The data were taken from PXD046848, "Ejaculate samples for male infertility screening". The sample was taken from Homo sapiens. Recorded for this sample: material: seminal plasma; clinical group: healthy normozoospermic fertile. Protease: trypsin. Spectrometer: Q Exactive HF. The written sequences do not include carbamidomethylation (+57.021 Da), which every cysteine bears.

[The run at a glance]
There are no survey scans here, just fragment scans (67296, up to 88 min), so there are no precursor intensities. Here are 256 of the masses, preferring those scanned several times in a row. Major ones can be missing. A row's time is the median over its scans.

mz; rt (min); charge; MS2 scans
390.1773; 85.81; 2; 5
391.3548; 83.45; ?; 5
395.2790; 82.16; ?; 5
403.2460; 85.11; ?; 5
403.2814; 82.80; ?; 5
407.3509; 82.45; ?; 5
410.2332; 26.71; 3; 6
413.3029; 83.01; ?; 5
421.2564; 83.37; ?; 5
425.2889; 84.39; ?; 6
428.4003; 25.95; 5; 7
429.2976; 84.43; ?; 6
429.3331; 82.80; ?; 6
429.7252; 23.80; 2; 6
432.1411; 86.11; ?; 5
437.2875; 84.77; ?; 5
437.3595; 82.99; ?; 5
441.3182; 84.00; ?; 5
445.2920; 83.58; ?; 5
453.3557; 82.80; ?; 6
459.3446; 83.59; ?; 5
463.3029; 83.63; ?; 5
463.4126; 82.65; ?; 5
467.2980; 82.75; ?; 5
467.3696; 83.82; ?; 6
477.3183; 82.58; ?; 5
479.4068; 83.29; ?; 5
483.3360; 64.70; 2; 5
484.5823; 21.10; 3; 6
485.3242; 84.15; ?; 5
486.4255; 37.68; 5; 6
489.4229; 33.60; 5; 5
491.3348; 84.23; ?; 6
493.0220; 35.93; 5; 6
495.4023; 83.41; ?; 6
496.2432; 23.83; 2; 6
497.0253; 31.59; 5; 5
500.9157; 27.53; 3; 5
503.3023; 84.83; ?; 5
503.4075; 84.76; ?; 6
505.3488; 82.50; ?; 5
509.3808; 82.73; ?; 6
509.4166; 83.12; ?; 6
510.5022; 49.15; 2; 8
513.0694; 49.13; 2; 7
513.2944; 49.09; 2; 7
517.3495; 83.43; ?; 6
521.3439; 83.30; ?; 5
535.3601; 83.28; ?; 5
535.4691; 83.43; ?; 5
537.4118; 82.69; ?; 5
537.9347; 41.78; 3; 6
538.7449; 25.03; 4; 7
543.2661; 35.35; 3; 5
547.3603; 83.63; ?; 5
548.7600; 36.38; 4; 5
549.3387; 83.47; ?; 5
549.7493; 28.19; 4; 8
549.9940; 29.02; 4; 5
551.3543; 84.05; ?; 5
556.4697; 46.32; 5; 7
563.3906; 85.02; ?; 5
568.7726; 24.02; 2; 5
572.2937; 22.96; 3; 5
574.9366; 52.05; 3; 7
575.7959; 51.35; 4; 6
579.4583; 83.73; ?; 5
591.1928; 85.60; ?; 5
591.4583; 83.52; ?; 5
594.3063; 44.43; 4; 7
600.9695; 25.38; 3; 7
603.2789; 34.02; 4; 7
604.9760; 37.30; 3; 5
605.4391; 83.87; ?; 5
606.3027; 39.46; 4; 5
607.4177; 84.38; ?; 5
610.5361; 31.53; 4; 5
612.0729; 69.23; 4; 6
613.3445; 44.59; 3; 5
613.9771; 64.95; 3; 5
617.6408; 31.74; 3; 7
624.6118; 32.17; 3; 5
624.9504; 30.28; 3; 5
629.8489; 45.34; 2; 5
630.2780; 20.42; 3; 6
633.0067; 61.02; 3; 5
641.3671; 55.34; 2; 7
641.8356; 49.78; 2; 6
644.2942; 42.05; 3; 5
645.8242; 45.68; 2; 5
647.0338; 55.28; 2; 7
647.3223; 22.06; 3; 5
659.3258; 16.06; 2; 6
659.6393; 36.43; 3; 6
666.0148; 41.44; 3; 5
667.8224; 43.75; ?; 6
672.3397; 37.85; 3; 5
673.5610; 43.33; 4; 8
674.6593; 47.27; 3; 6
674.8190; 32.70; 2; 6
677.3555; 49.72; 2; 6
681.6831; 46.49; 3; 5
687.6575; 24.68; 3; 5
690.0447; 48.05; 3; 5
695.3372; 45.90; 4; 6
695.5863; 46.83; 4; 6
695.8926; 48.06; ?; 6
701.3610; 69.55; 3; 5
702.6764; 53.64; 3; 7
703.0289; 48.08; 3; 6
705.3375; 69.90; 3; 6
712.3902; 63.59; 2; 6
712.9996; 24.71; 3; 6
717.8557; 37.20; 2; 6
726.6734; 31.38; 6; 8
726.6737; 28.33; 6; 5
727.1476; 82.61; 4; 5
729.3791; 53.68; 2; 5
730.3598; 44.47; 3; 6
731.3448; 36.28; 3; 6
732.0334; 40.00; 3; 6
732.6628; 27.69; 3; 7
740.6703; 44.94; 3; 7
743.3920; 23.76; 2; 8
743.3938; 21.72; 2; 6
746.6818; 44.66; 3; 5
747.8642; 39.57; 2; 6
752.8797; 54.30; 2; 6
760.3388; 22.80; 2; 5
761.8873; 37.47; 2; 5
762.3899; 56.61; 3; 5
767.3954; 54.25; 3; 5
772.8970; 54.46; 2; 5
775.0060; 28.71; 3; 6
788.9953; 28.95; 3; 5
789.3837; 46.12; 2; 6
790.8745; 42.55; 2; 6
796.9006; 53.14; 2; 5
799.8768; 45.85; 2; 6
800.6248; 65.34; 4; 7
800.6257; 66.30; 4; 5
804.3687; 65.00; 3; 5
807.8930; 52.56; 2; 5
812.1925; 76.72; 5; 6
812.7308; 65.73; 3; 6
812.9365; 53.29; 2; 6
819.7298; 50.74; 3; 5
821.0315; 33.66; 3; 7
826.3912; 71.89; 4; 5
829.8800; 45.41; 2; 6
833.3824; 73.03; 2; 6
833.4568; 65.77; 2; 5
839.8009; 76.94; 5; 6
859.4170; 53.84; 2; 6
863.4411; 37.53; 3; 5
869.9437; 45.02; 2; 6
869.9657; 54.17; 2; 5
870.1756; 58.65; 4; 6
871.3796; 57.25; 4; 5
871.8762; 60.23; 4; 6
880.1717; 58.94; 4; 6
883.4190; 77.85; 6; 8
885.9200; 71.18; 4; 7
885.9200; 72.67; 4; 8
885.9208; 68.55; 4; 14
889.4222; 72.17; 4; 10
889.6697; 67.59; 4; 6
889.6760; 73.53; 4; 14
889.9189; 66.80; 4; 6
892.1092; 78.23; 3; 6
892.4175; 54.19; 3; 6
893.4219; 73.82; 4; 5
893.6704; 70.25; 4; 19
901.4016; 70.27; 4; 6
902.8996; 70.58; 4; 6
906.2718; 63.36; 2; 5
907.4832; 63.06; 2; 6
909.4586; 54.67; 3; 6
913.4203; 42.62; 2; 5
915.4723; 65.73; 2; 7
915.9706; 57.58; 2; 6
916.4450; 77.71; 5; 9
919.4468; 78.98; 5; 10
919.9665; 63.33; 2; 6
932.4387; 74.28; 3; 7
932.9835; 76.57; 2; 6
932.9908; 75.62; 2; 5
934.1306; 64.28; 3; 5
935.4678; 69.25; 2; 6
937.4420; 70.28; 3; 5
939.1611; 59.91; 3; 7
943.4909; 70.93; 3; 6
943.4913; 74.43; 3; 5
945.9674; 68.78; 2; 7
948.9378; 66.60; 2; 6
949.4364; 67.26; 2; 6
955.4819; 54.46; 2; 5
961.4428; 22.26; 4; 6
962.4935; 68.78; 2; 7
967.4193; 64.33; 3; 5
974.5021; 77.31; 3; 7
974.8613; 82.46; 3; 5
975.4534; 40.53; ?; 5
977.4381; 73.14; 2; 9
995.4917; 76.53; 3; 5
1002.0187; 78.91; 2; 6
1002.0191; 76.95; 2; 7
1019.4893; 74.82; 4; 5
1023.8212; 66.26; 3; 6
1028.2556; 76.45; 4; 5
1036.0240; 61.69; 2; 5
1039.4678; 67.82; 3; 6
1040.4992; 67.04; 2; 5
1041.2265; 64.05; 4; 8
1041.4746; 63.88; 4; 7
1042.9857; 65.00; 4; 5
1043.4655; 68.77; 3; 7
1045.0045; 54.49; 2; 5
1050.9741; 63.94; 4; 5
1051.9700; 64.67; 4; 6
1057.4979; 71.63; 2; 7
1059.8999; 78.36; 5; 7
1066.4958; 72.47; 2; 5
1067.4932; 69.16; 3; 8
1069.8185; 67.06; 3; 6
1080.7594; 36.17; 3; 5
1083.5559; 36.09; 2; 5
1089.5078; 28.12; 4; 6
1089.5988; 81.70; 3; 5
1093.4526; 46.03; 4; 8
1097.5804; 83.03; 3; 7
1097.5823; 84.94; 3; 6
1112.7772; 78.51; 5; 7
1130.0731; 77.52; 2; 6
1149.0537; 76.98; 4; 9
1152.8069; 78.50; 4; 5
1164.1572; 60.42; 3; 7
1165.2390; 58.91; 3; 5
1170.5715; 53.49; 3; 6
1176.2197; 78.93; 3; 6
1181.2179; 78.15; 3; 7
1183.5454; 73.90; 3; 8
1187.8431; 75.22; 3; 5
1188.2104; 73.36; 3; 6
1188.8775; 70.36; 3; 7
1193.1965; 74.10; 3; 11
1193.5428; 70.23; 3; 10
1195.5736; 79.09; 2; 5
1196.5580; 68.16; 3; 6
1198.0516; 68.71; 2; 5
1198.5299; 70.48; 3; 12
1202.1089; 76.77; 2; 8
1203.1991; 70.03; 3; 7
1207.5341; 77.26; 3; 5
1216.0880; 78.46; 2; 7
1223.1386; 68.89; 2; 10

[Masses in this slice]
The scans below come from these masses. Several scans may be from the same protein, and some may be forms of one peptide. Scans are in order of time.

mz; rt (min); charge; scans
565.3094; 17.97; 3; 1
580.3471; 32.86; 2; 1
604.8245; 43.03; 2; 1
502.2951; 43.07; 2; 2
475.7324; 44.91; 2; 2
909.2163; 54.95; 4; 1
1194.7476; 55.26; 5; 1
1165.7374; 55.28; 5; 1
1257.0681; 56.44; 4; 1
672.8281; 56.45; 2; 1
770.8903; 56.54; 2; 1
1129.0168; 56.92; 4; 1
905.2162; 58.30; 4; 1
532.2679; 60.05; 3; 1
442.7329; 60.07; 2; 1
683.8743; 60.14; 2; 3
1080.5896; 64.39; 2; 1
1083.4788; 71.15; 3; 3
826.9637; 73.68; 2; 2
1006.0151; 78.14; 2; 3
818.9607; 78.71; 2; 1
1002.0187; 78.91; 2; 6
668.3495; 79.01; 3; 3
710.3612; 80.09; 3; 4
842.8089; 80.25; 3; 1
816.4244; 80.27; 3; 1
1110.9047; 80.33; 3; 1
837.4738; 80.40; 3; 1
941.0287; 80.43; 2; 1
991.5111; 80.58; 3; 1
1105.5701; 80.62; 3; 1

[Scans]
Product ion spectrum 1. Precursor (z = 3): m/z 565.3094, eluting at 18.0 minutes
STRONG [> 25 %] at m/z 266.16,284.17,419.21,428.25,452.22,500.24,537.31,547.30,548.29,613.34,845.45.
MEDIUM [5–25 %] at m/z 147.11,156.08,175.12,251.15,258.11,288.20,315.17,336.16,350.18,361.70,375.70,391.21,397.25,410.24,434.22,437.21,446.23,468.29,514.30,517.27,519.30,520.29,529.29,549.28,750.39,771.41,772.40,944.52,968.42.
Peaks accounted for: y1 = 175.12 | y4 = 446.23 | y5 = 517.27 | y9 = 845.45 | y10 = 944.52 | b4 = 500.24 | b5 = 613.34 | b6 = 750.39 | b6(2+) = 375.70 | y8-17 = 771.41
Assignment: RVEDLHVGATVAPSSR, fairly confident
From: Plasma serine protease inhibitor (SERPINA5, P05154)

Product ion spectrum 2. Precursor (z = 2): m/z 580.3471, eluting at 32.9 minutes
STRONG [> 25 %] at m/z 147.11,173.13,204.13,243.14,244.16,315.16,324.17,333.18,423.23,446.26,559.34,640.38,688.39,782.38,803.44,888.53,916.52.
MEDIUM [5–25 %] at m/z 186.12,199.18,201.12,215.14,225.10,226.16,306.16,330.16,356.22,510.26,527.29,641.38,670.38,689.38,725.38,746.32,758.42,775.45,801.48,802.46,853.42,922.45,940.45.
Peaks accounted for: y1 = 147.11 | y2 = 244.16 | b4 = 527.29 | b6 = 803.44 | b7 = 916.52 | y2-18 = 226.16 | b4-17 = 510.26 | a6 = 775.45 | a7 = 888.53 | int. LEL = 356.22
Assignment: RQLELYLPK, confident
From: Plasma serine protease inhibitor (SERPINA5, P05154)
Another precursor seems to contribute: VSHVSTGGGASLELLEGK (3+), giving y2 = 204.13 | b4 = 423.23 | y4 = 446.26 | y5 = 559.34 | b9 = 782.38 | b10 = 853.42 | b11 = 940.45

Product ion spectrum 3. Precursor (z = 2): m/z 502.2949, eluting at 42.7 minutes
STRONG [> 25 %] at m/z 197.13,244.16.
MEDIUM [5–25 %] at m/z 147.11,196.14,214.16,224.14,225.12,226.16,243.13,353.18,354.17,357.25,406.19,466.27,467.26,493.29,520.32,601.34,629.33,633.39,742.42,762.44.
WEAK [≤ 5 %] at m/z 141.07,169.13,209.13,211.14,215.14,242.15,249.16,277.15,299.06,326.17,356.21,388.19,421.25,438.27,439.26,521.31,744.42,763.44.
Peaks accounted for: y1 = 147.11 | y2 = 244.16 | y3 = 357.25 | y4 = 520.32 | y5 = 633.39 | y6 = 762.44 | y7(2+) = 438.27 | b2 = 242.15 | y2-18 = 226.16 | y6-18 = 744.42 | b2-18 = 224.14 | b2-17 = 225.12 | b3-18 = 353.18 | b3-17 = 354.17 | b4-18 = 466.27 | b5-18 = 629.33 | b6-18 = 742.42 | a2 = 214.16 | p-18(2+) = 493.29 | int. LP = 211.14 | int. LE-28 = 215.14 | int. LE = 243.13 | int. LY-28 = 249.16 | int. LY = 277.15
Assignment: QLELYLPK, confident
From: Plasma serine protease inhibitor (SERPINA5, P05154)

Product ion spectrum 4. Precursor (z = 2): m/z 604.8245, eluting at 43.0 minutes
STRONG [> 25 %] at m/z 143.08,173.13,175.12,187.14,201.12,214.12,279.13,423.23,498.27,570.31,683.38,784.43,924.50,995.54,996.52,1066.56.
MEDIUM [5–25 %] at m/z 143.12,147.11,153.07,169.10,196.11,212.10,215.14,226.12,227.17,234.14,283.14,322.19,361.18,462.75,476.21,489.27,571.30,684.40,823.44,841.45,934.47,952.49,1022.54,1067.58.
Peaks accounted for: y1 = 175.12 | y2 = 322.19 | y3 = 423.23 | y4 = 570.31 | y5 = 683.38 | y6 = 784.43 | y7 = 841.45 | y8 = 924.50 | y8(2+) = 462.75 | y9 = 995.54 | y9(2+) = 498.27 | y10 = 1066.56 | b2 = 143.08 | b3 = 214.12 | y7-18 = 823.44 | y9-18(2+) = 489.27 | b3-18 = 196.11 | int. TI-28 = 187.14 | int. AT[Dehydrated]G = 212.10 | int. TI = 215.14 | int. AAT[Dehydrated] = 226.12 | int. AAT[Dehydrated]G = 283.14
Assignment: AAAAT[Dehydrated]GTIFTFR, fairly confident
From: Plasma serine protease inhibitor (SERPINA5, P05154)

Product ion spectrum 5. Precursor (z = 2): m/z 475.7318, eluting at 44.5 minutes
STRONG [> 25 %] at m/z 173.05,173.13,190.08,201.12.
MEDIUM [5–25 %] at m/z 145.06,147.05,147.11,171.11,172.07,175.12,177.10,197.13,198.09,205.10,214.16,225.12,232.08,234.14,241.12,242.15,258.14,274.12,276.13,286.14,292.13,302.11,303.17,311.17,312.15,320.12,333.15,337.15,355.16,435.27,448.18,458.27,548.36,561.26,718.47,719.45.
Peaks accounted for: y2 = 190.08 | y3 = 303.17 | b2 = 173.05 | b3 = 320.12 | b4 = 448.18 | b5 = 561.26 | y2-18 = 172.07 | y3-17 = 286.14 | b3-18 = 302.11 | a2 = 145.06 | a3 = 292.13 | int. LG = 171.11 | int. LS-28 = 173.13 | int. GF-28 = 177.10 | int. LS = 201.12 | int. GF = 205.10 | int. QL-28 = 214.16 | int. QL = 242.15 | int. SLG = 258.14 | int. FQ = 276.13 | int. GFQ = 333.15
Assignment: DGFQLSLGN, confident
From: Plasma serine protease inhibitor (SERPINA5, P05154)

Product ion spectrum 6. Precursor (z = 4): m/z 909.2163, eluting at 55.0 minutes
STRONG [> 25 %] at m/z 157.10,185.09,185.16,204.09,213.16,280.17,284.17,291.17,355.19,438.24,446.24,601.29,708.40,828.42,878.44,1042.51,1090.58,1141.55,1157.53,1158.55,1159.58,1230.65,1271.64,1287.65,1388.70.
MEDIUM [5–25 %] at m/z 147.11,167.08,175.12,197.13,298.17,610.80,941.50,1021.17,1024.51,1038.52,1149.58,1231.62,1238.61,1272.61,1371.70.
Peaks accounted for: y1 = 147.11 | y2 = 284.17 | y11 = 1287.65 | b2 = 213.16 | a2 = 185.16
Assignment: VLPSLGISNVFTSHADLSGISNHSNIQVSEM[Oxidation]VHK, tentative
From: Plasma serine protease inhibitor (SERPINA5, P05154), if the peptide is right

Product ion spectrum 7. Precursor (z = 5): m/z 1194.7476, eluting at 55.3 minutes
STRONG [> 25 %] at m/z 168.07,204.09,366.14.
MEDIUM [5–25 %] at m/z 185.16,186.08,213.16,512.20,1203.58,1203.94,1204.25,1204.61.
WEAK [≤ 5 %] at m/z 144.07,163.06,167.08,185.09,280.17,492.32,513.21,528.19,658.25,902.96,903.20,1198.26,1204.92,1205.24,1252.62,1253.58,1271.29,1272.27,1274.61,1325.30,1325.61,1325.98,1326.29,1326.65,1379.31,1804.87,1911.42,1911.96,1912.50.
Peaks accounted for: no assignments
Assignment: no reliable match

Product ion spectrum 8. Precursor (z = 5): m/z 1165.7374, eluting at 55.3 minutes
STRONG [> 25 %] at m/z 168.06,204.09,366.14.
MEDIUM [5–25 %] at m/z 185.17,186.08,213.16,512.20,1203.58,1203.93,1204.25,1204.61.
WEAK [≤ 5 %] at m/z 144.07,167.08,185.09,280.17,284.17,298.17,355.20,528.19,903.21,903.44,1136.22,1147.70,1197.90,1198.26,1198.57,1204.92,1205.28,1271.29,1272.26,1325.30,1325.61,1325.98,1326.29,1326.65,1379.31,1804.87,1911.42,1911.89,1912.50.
Peaks accounted for: no assignments
Assignment: no reliable match

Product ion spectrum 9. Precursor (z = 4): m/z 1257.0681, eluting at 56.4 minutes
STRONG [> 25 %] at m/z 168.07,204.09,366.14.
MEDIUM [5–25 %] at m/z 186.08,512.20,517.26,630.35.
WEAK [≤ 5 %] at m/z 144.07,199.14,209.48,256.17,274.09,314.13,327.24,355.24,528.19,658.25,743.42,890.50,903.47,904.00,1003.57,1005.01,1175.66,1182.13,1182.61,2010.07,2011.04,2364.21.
Peaks accounted for: no assignments
Assignment: no peptide assigned

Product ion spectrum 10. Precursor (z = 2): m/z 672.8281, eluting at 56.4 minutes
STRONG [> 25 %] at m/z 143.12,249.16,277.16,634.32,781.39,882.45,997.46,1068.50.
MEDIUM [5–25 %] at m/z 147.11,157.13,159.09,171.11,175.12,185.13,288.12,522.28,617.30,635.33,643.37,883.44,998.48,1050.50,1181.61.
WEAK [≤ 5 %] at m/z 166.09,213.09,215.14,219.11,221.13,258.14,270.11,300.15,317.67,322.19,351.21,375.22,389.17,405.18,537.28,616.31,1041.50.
Peaks accounted for: y1 = 175.12 | y2 = 322.19 | y4 = 537.28 | y5 = 634.32 | y5(2+) = 317.67 | y6 = 781.39 | y7 = 882.45 | y8 = 997.46 | y9 = 1068.50 | y10 = 1181.61 | b2 = 277.16 | y5-18 = 616.31 | y5-17 = 617.30 | y9-18 = 1050.50 | a2 = 249.16 | int. LA-28 = 157.13 | int. LA = 185.13 | int. ADT-18 = 270.11 | int. ADT = 288.12
Assignment: YLADTFPTNFR, confident
From: Plasma serine protease inhibitor (SERPINA5, P05154)

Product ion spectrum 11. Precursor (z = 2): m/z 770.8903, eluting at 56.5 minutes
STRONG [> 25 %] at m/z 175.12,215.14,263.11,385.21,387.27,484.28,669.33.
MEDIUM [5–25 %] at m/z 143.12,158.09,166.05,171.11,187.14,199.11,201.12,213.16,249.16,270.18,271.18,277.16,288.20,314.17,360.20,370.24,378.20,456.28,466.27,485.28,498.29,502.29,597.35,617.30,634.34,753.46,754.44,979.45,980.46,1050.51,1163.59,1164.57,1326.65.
Peaks accounted for: y1 = 175.12 | y5 = 634.34 | y9 = 1050.51 | y10 = 1163.59 | y11 = 1326.65 | b2 = 215.14 | b3 = 378.20 | y1-17 = 158.09 | y5-17 = 617.30 | b3-18 = 360.20 | a2 = 187.14
Assignment: TLYLADT[Dehydrated]FPTNFR, tentative; alternatively TLYLAD[Dehydrated]TFPTNFR, tentative
From: Plasma serine protease inhibitor (SERPINA5, P05154)

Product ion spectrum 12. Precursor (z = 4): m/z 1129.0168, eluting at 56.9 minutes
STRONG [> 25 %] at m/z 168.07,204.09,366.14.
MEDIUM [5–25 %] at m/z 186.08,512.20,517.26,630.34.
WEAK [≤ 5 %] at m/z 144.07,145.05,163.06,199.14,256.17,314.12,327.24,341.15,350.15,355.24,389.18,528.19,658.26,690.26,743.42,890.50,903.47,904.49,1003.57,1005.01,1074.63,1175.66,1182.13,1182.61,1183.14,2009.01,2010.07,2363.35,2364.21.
Peaks accounted for: no assignments
Assignment: unknown

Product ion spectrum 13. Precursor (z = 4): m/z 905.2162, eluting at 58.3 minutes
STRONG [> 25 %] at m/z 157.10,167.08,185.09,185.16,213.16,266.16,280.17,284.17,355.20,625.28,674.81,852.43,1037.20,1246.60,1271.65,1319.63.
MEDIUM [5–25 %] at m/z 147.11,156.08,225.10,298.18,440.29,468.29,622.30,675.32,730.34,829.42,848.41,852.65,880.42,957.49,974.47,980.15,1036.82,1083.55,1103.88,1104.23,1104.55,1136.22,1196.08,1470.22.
Peaks accounted for: y1 = 147.11 | y2 = 284.17 | y6 = 730.34 | y7 = 829.42 | y8 = 957.49 | y11 = 1271.65 | y20(2+) = 1083.55 | y24(2+) = 1319.63 | y27(3+) = 980.15 | y29(3+) = 1036.82 | b2 = 213.16 | y2-18 = 266.16 | a2 = 185.16 | int. LPS-18 = 280.17 | int. LPS = 298.18
Assignment: VLPSLGISNVFTSHADLSGISNHSNIQVSEMVHK, fairly confident
From: Plasma serine protease inhibitor (SERPINA5, P05154)

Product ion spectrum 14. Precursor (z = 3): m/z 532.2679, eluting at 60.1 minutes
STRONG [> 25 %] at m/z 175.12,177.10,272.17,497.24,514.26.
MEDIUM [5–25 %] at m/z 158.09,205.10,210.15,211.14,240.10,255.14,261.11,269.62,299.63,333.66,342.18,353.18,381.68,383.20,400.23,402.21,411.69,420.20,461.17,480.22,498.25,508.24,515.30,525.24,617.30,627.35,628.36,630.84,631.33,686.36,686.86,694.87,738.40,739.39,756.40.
Peaks accounted for: y1 = 175.12 | y2 = 272.17 | y3 = 400.23 | y5 = 627.35 | b2 = 205.10 | y1-17 = 158.09 | y2-17 = 255.14 | y3-17 = 383.20 | y4-17 = 497.24 | y6-18(2+) = 381.68 | a2 = 177.10
Assignment: GFQQLLQELNQPR and an aluminium ion in place of three protons (+23.958 Da), position not fixed by the fragments, tentative
From: Plasma serine protease inhibitor (SERPINA5, P05154), if the peptide is right

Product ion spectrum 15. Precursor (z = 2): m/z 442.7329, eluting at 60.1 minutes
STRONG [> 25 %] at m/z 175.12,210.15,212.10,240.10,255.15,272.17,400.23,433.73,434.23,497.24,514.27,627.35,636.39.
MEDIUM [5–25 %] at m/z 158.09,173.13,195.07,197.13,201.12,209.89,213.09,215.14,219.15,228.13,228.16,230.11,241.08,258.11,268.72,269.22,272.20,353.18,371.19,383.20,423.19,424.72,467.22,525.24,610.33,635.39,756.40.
Peaks accounted for: y1 = 175.12 | y2 = 272.17 | y3 = 400.23 | y4 = 514.27 | y5 = 627.35 | y6 = 756.40 | b2 = 258.11 | b3 = 371.19 | y1-17 = 158.09 | y2-17 = 255.15 | y3-17 = 383.20 | y4-17 = 497.24 | y5-17 = 610.33 | b2-18 = 240.10 | b2-17 = 241.08 | b3-18 = 353.18 | b4-18 = 467.22 | a2 = 230.11 | p-18(2+) = 433.73 | p-17(2+) = 434.23 | int. LN = 228.13
Assignment: QELNQPR, confident
From: Plasma serine protease inhibitor (SERPINA5, P05154)

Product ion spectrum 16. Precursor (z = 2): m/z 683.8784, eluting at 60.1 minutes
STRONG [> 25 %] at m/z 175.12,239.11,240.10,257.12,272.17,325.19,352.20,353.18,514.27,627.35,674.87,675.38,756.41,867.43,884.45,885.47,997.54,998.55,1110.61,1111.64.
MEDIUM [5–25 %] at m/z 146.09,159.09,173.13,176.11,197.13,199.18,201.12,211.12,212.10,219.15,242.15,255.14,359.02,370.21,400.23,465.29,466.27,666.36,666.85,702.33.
Relative to scan 15, the neutral mass is about 482.29 Da heavier. Recurring here: that scan's y1, y2, y3, y4, y5 and y6.
Peaks accounted for: y1 = 175.12 | y2 = 272.17 | y3 = 400.23 | y4 = 514.27 | y5 = 627.35 | y6 = 756.41 | y7 = 884.45 | y8 = 997.54 | y9 = 1110.61 | b2 = 257.12 | b3 = 370.21 | y2-17 = 255.14 | y7-17 = 867.43 | b2-18 = 239.11 | b2-17 = 240.10 | b3-18 = 352.20 | b3-17 = 353.18 | b4-18 = 465.29 | b4-17 = 466.27 | p-18(2+) = 674.87 | int. QL = 242.15
Assignment: QQLLQELNQPR, confident
From: Plasma serine protease inhibitor (SERPINA5, P05154)

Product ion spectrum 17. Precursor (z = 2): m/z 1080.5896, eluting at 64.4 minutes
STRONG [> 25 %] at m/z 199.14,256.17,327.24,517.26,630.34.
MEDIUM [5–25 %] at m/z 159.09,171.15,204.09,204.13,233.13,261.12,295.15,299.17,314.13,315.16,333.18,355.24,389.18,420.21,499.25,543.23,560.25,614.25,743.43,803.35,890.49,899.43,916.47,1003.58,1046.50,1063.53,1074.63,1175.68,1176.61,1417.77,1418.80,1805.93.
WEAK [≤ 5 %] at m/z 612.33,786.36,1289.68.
Peaks accounted for: y2 = 204.13 | y3 = 333.18 | y4 = 420.21 | y5 = 517.26 | y6 = 630.34 | y7 = 743.43 | y8 = 890.49 | y9 = 1003.58 | y10 = 1074.63 | y11 = 1175.68 | y17 = 1805.93 | b2 = 199.14 | b3 = 256.17 | b4 = 355.24 | b14 = 1417.77 | y3-18 = 315.16 | y5-18 = 499.25 | y6-18 = 612.33 | a2 = 171.15 | a4 = 327.24 | int. PY-28 = 233.13 | int. PY = 261.12 | int. PSE = 314.13 | int. PYQ = 389.18 | int. PYQGN = 560.25
Assignment: VVGVPYQGNATALFILPSEGK, confident
From: Plasma serine protease inhibitor (SERPINA5, P05154)

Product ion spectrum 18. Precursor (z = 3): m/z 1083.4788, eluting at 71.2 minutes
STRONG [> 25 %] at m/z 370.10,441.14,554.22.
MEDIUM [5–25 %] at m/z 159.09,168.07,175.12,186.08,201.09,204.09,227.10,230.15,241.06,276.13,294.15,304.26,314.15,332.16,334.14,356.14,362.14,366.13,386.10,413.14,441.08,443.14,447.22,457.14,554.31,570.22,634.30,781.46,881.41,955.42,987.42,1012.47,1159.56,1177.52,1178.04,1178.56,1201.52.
Peaks accounted for: no assignments
Assignment: no peptide assigned

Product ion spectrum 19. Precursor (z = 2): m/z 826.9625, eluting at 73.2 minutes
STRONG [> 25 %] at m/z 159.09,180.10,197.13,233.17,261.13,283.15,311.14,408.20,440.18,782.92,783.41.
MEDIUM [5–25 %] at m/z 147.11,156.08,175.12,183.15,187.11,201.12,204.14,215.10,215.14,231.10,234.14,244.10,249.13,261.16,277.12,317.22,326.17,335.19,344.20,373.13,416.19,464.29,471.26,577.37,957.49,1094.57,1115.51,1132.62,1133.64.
Peaks accounted for: y1 = 147.11 | y2 = 204.14 | y3 = 317.22 | y4 = 464.29 | y5 = 577.37 | b2 = 261.13 | b3 = 408.20 | y2-17 = 187.11 | b2-64 = 197.13 | b3-64 = 344.20
Assignment: LM[Oxidation]FIVDNNILFLGK, confident
From: Plasma serine protease inhibitor (SERPINA5, P05154)

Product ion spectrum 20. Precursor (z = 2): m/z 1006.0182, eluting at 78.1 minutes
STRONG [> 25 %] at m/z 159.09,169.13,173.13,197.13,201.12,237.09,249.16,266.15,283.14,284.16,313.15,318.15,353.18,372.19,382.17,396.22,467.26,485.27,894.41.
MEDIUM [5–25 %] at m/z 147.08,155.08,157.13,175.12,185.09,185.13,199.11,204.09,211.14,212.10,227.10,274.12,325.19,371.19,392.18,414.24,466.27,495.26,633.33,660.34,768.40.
Peaks accounted for: y2 = 237.09 | y6 = 633.33 | b2 = 185.13 | b5 = 414.24 | b6 = 485.27 | b4-18 = 325.19 | b5-18 = 396.22 | b6-18 = 467.26 | a2 = 157.13 | int. SPV = 284.16 | int. PSQ = 313.15 | int. FFS = 382.17 | int. SIFF = 495.26 | int. PSQSIF = 660.34
Assignment: ALASAAPSQSIFFSPVSISM, fairly confident
From: Plasma serine protease inhibitor (SERPINA5, P05154)

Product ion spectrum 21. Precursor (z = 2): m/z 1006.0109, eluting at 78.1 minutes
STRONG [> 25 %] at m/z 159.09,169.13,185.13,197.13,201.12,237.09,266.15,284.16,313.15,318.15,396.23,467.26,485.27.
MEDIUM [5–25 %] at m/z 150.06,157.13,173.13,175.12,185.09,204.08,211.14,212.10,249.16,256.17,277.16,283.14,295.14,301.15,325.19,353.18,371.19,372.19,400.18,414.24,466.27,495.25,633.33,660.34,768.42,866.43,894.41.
The same precursor as scan 20 and at about the same time. Shared peaks include scan 20's b2, b5, b6, y2 and y6.
Peaks accounted for: y1 = 150.06 | y2 = 237.09 | y6 = 633.33 | b2 = 185.13 | b3 = 256.17 | b5 = 414.24 | b6 = 485.27 | b4-18 = 325.19 | b5-18 = 396.23 | b6-18 = 467.26 | b10-18 = 866.43 | a2 = 157.13 | int. SPV-18 = 266.15 | int. SPV = 284.16 | int. PSQ-18 = 295.14 | int. ASAA = 301.15 | int. PSQ = 313.15 | int. SPVS = 371.19 | int. PSQS = 400.18 | int. PSQSIF = 660.34
Assignment: ALASAAPSQSIFFSPVSISM, fairly confident
From: Plasma serine protease inhibitor (SERPINA5, P05154)

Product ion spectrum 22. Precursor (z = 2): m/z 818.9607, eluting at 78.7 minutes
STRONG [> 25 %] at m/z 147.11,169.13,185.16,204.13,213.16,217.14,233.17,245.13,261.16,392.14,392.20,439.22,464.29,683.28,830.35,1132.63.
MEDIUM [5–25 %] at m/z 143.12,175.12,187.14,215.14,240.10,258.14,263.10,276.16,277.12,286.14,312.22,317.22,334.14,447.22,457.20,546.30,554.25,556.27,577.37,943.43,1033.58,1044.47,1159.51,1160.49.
Against scan 19, the neutral mass is about 16.00 Da lighter. Shared peaks include that scan's y1, y2, y3, y4 and y5. Shifted by that mass: that scan's b2 to 245.13, b3 to 392.20.
Peaks accounted for: y1 = 147.11 | y2 = 204.13 | y3 = 317.22 | y4 = 464.29 | y5 = 577.37 | y9 = 1033.58 | y10 = 1132.63 | b2 = 245.13 | b3 = 392.20 | a2 = 217.14 | int. DNNI = 457.20
Assignment: LMFIVDNNILFLGK, confident
From: Plasma serine protease inhibitor (SERPINA5, P05154)

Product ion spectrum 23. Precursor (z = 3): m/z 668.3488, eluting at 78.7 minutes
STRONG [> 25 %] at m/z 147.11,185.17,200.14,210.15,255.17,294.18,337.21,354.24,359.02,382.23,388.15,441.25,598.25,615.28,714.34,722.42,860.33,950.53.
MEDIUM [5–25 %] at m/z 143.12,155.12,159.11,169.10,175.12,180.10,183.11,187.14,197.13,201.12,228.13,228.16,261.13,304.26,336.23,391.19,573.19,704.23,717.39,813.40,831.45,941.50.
Peaks accounted for: y1 = 147.11 | y2 = 294.18 | y3 = 441.25 | y5 = 717.39 | y6 = 831.45 | b2 = 228.13 | b6 = 615.28 | b7 = 714.34 | b8 = 813.40 | b6-17 = 598.25 | a2 = 200.14 | int. DSNA = 388.15
Assignment: NLDSNAVVIM[Oxidation]VNYIFFK, confident
From: Plasma serine protease inhibitor (SERPINA5, P05154)

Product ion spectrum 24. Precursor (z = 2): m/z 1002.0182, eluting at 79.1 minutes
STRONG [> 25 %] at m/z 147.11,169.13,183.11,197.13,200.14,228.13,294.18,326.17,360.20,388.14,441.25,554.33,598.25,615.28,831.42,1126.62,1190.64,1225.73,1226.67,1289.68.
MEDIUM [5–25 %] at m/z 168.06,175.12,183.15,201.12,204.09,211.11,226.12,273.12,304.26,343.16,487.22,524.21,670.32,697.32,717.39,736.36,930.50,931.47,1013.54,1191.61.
The same neutral mass as scan 23, at another charge and at about the same time. Recurring here: that scan's b2, b6, y1, y2, y3 and y5.
Peaks accounted for: y1 = 147.11 | y2 = 294.18 | y3 = 441.25 | y4 = 554.33 | y5 = 717.39 | y6 = 831.42 | y7 = 930.50 | y9 = 1190.64 | y10 = 1289.68 | b2 = 228.13 | b3 = 343.16 | b6 = 615.28 | y8-64 = 1013.54 | y9-64 = 1126.62 | b2-17 = 211.11 | b6-17 = 598.25 | b7-17 = 697.32 | a2 = 200.14 | int. SNA = 273.12 | int. VIM[Oxidation] = 360.20 | int. DSNA = 388.14 | int. M[Oxidation]VNY = 524.21
Assignment: NLDSNAVVIM[Oxidation]VNYIFFK, confident
From: Plasma serine protease inhibitor (SERPINA5, P05154)

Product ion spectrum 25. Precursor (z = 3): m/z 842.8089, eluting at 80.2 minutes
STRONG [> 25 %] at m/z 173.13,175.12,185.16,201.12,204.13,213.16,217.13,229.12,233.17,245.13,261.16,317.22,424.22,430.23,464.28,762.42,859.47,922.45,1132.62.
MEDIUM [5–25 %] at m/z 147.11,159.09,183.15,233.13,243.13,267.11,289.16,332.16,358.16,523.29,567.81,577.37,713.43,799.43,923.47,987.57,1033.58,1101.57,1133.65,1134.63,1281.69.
Against scan 19, the neutral mass is about 873.49 Da heavier. The peaks in common include that scan's y1, y2, y3, y4 and y5. Shifted by that mass: that scan's b2 to 1134.63 (b9 here), b3 to 1281.69 (b10 here).
Peaks accounted for: y1 = 147.11 | y2 = 204.13 | y3 = 317.22 | y4 = 464.28 | y5 = 577.37 | y9 = 1033.58 | y10 = 1132.62 | b2 = 213.16 | b8 = 987.57 | b9 = 1134.63 | b9(2+) = 567.81 | b10 = 1281.69 | a2 = 185.16
Assignment: LVFNRPFLM[Oxidation]FIVDNNILFLGK, fairly confident
From: Plasma serine protease inhibitor (SERPINA5, P05154)

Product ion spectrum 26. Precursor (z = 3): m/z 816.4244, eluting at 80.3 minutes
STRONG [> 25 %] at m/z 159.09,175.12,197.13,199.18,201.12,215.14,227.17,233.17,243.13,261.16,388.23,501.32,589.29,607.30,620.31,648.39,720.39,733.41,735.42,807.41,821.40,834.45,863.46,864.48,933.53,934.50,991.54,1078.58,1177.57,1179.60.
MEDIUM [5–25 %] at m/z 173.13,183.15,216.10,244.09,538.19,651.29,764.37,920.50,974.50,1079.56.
Peaks accounted for: y7 = 607.30 | y8 = 720.39 | y9 = 807.41 | y10 = 920.50 | b2 = 261.16 | y3-18(2+) = 159.09 | y7-18 = 589.29 | a2 = 233.17
Assignment: IFFSPVSISMSLAM[Oxidation]LSLGAGSSTK, tentative; alternatively IFFSPVSISM[Oxidation]SLAMLSLGAGSSTK, doubtful
From: Plasma serine protease inhibitor (SERPINA5, P05154), if the peptide is right

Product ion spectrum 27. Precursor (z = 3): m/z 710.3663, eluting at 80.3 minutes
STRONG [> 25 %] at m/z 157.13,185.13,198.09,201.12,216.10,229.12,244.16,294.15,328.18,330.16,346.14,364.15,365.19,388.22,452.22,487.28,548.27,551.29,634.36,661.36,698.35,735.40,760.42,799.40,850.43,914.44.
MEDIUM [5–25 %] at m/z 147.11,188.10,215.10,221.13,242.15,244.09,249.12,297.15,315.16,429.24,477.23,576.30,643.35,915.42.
Peaks accounted for: y1 = 147.11 | y2 = 294.15 | y3 = 365.19 | y4 = 452.22 | y5 = 551.29 | y6 = 698.35 | y7 = 799.40 | y8 = 914.44 | b2 = 185.13 | b5 = 548.27 | b6 = 661.36 | b7 = 760.42 | y4-64 = 388.22 | y6-64 = 634.36 | y8-64 = 850.43 | b6-18 = 643.35 | a2 = 157.13 | int. DL-28 = 201.12 | int. VD = 215.10 | int. QD-28 = 216.10 | int. FT-28 = 221.13 | int. DL = 229.12 | int. LQ = 242.15 | int. QD = 244.09 | int. FT = 249.12 | int. DLV = 328.18 | int. TDL = 330.16 | int. TDLV = 429.24
Assignment: ALFTDLVVDLQDTFVSAM[Oxidation]K, confident
From: Plasma serine protease inhibitor (SERPINA5, P05154)

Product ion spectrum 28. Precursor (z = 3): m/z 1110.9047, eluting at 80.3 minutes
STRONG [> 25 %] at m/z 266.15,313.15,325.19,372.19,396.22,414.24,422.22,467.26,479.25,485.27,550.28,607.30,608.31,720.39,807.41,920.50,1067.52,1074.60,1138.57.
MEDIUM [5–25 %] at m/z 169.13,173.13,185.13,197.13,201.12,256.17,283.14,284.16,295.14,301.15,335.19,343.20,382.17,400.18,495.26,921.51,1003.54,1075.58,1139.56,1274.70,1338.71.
Against scan 20, the neutral mass is about 1319.67 Da heavier. Shared peaks include scan 20's b2, b5 and b6.
Peaks accounted for: y3 = 335.19 | y4 = 422.22 | y5 = 479.25 | y6 = 550.28 | y7 = 607.30 | y8 = 720.39 | y9 = 807.41 | y10 = 920.50 | y11 = 1067.52 | y12 = 1138.57 | y14 = 1338.71 | b2 = 185.13 | b3 = 256.17 | b4 = 343.20 | b5 = 414.24 | b6 = 485.27 | y11-64 = 1003.54 | b4-18 = 325.19 | b5-18 = 396.22 | b6-18 = 467.26 | int. PV-28 = 169.13 | int. SI-28 = 173.13 | int. PV = 197.13 | int. SI = 201.12 | int. SPV-18 = 266.15 | int. SPV = 284.16 | int. FF = 295.14 | int. ASAA = 301.15 | int. PSQ = 313.15 | int. FFS = 382.17 | int. PSQS = 400.18 | int. SIFF = 495.26
Assignment: ALASAAPSQSIFFSPVSISMSLAM[Oxidation]LSLGAGSSTK, fairly confident
From: Plasma serine protease inhibitor (SERPINA5, P05154)

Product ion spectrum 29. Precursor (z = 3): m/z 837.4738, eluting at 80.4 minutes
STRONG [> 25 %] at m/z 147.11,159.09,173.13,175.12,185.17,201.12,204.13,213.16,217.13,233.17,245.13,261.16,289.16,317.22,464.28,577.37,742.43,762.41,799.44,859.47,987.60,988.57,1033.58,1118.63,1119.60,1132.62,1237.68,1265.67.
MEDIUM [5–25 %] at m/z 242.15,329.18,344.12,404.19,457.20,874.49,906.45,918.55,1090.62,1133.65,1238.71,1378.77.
Against scan 25, the neutral mass is about 16.01 Da lighter. The peaks in common include scan 25's b2, y1, y2, y3, y4, y5, y9 and y10. Moved by the same mass: that scan's b9 to 1118.63, b10 to 1265.67.
Peaks accounted for: y1 = 147.11 | y2 = 204.13 | y3 = 317.22 | y4 = 464.28 | y5 = 577.37 | y8 = 918.55 | y9 = 1033.58 | y10 = 1132.62 | y13(2+) = 762.41 | b2 = 213.16 | b7 = 874.49 | b8 = 987.60 | b9 = 1118.63 | b10 = 1265.67 | b11 = 1378.77 | a2 = 185.17 | a9 = 1090.62 | a10 = 1237.68 | int. PF-28 = 217.13 | int. FL-28 = 233.17 | int. PF = 245.13 | int. FL = 261.16 | int. DNN = 344.12 | int. DNNI = 457.20
Assignment: LVFNRPFLMFIVDNNILFLGK, confident
From: Plasma serine protease inhibitor (SERPINA5, P05154)

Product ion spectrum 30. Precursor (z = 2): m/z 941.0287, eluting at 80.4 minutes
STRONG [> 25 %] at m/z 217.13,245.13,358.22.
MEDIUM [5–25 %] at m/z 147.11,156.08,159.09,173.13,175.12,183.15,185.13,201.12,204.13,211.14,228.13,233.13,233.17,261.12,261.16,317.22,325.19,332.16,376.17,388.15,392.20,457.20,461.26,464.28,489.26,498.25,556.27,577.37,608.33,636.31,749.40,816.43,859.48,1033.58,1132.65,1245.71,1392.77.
Compared with scan 22, this peptide measures about 244.14 Da heavier. The peaks in common include that scan's y1, y2, y3, y4, y5 and y9. Moved by the same mass: scan 22's b2 to 489.26 (b4 here).
Peaks accounted for: y1 = 147.11 | y2 = 204.13 | y3 = 317.22 | y4 = 464.28 | y5 = 577.37 | y9 = 1033.58 | y10 = 1132.65 | y11 = 1245.71 | y12 = 1392.77 | b2 = 245.13 | b3 = 358.22 | b4 = 489.26 | b5 = 636.31 | b6 = 749.40 | a2 = 217.13 | a4 = 461.26 | int. NI = 228.13 | int. FL-28 = 233.17 | int. FL = 261.16 | int. FLM = 392.20 | int. DNNI = 457.20
Assignment: PFLMFIVDNNILFLGK, fairly confident
From: Plasma serine protease inhibitor (SERPINA5, P05154)

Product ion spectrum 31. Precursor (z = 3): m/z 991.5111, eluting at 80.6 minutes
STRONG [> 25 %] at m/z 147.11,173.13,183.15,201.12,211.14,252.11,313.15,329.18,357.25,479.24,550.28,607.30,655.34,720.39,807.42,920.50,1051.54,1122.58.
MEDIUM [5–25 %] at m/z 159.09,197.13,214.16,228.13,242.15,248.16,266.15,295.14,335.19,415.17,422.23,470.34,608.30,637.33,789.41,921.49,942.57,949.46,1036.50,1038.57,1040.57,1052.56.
Compared with scan 28, the neutral mass is about 358.18 Da lighter. Shared peaks include scan 28's y3, y4, y5, y6, y7, y8, y9 and y10.
Peaks accounted for: y1 = 147.11 | y2 = 248.16 | y3 = 335.19 | y4 = 422.23 | y5 = 479.24 | y6 = 550.28 | y7 = 607.30 | y8 = 720.39 | y9 = 807.42 | y10 = 920.50 | y11 = 1051.54 | y12 = 1122.58 | b7 = 655.34 | b9 = 949.46 | b10 = 1036.50 | y9-18 = 789.41 | b7-18 = 637.33 | int. SI-28 = 173.13 | int. PV = 197.13 | int. SI = 201.12 | int. LGA = 242.15 | int. FF = 295.14 | int. PSQ = 313.15 | int. QSI = 329.18
Assignment: AAPSQSIFFSPVSISMSLAMLSLGAGSSTK, confident
From: Plasma serine protease inhibitor (SERPINA5, P05154)

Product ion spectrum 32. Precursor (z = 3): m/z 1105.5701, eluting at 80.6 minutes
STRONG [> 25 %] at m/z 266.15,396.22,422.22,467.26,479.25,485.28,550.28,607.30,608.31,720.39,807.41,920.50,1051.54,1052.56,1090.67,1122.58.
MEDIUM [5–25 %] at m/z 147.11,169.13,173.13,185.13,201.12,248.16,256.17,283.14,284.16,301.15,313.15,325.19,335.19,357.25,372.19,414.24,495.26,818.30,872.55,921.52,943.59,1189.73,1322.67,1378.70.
Compared with scan 28, the neutral mass is about 16.00 Da lighter. Shared peaks include that scan's y3, y4, y5, y6, y7, y8, y9 and y10. Moved by the same mass: scan 28's y11 to 1051.54, y12 to 1122.58.
Peaks accounted for: y1 = 147.11 | y2 = 248.16 | y3 = 335.19 | y4 = 422.22 | y5 = 479.25 | y6 = 550.28 | y7 = 607.30 | y8 = 720.39 | y9 = 807.41 | y10 = 920.50 | y11 = 1051.54 | y12 = 1122.58 | y14 = 1322.67 | b2 = 185.13 | b3 = 256.17 | b5 = 414.24 | b6 = 485.28 | b14 = 1378.70 | b4-18 = 325.19 | b5-18 = 396.22 | b6-18 = 467.26 | int. SI-28 = 173.13 | int. SI = 201.12 | int. SPV-18 = 266.15 | int. SPV = 284.16 | int. PSQ = 313.15 | int. SIFF = 495.26
Assignment: ALASAAPSQSIFFSPVSISMSLAMLSLGAGSSTK, confident
From: Plasma serine protease inhibitor (SERPINA5, P05154)

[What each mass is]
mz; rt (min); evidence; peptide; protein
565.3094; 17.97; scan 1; RVEDLHVGATVAPSSR; SERPINA5
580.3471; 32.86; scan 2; RQLELYLPK; SERPINA5
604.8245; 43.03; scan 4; AAAAT[Dehydrated]GTIFTFR; SERPINA5
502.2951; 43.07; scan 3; QLELYLPK; SERPINA5
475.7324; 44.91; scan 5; DGFQLSLGN; SERPINA5
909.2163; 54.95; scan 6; VLPSLGISNVFTSHADLSGISNHSNIQVSEM[Oxidation]VHK (uncertain); SERPINA5, if the peptide is right
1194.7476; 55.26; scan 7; unlabelled; -
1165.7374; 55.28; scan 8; unlabelled; -
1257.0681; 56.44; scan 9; unlabelled; -
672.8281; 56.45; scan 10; YLADTFPTNFR; SERPINA5
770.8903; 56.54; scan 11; TLYLADT[Dehydrated]FPTNFR (site uncertain); SERPINA5
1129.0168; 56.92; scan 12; unlabelled; -
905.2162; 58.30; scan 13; VLPSLGISNVFTSHADLSGISNHSNIQVSEMVHK; SERPINA5
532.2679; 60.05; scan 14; GFQQLLQELNQPR plus an aluminium ion in place of three protons (+23.958 Da), site not determined (only a guess); SERPINA5, if the peptide is right
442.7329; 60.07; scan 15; QELNQPR; SERPINA5
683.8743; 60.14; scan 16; QQLLQELNQPR; SERPINA5
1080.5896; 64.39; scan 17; VVGVPYQGNATALFILPSEGK; SERPINA5
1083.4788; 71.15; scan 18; unlabelled; -
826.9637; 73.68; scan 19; LM[Oxidation]FIVDNNILFLGK; SERPINA5
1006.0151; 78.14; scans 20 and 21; ALASAAPSQSIFFSPVSISM; SERPINA5
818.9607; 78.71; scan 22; LMFIVDNNILFLGK; SERPINA5
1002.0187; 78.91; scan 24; NLDSNAVVIM[Oxidation]VNYIFFK; SERPINA5
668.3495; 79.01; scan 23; NLDSNAVVIM[Oxidation]VNYIFFK; SERPINA5
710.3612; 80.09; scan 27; ALFTDLVVDLQDTFVSAM[Oxidation]K; SERPINA5
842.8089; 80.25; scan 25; LVFNRPFLM[Oxidation]FIVDNNILFLGK; SERPINA5
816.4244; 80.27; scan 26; IFFSPVSISMSLAM[Oxidation]LSLGAGSSTK (only a guess); SERPINA5, if the peptide is right
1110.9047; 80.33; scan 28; ALASAAPSQSIFFSPVSISMSLAM[Oxidation]LSLGAGSSTK; SERPINA5
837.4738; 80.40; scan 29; LVFNRPFLMFIVDNNILFLGK; SERPINA5
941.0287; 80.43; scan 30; PFLMFIVDNNILFLGK; SERPINA5
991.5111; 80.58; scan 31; AAPSQSIFFSPVSISMSLAMLSLGAGSSTK; SERPINA5
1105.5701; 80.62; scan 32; ALASAAPSQSIFFSPVSISMSLAMLSLGAGSSTK; SERPINA5

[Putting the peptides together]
- Scans 1, 2, 3, 4, 5, 10, 11, 13, 15, 16, 17, 19, 20, 21, 22, 23, 24, 25, 27, 28, 29, 30, 31 and 32: 19 peptides of Plasma serine protease inhibitor (SERPINA5, P05154). These scans cover residues 30-45, 55-88, 112-163, 190-206, 254-274, 297-305, 317-350, 362-373 and 382-402 of its 406 residues. Scans 6, 14 and 26 may belong here too.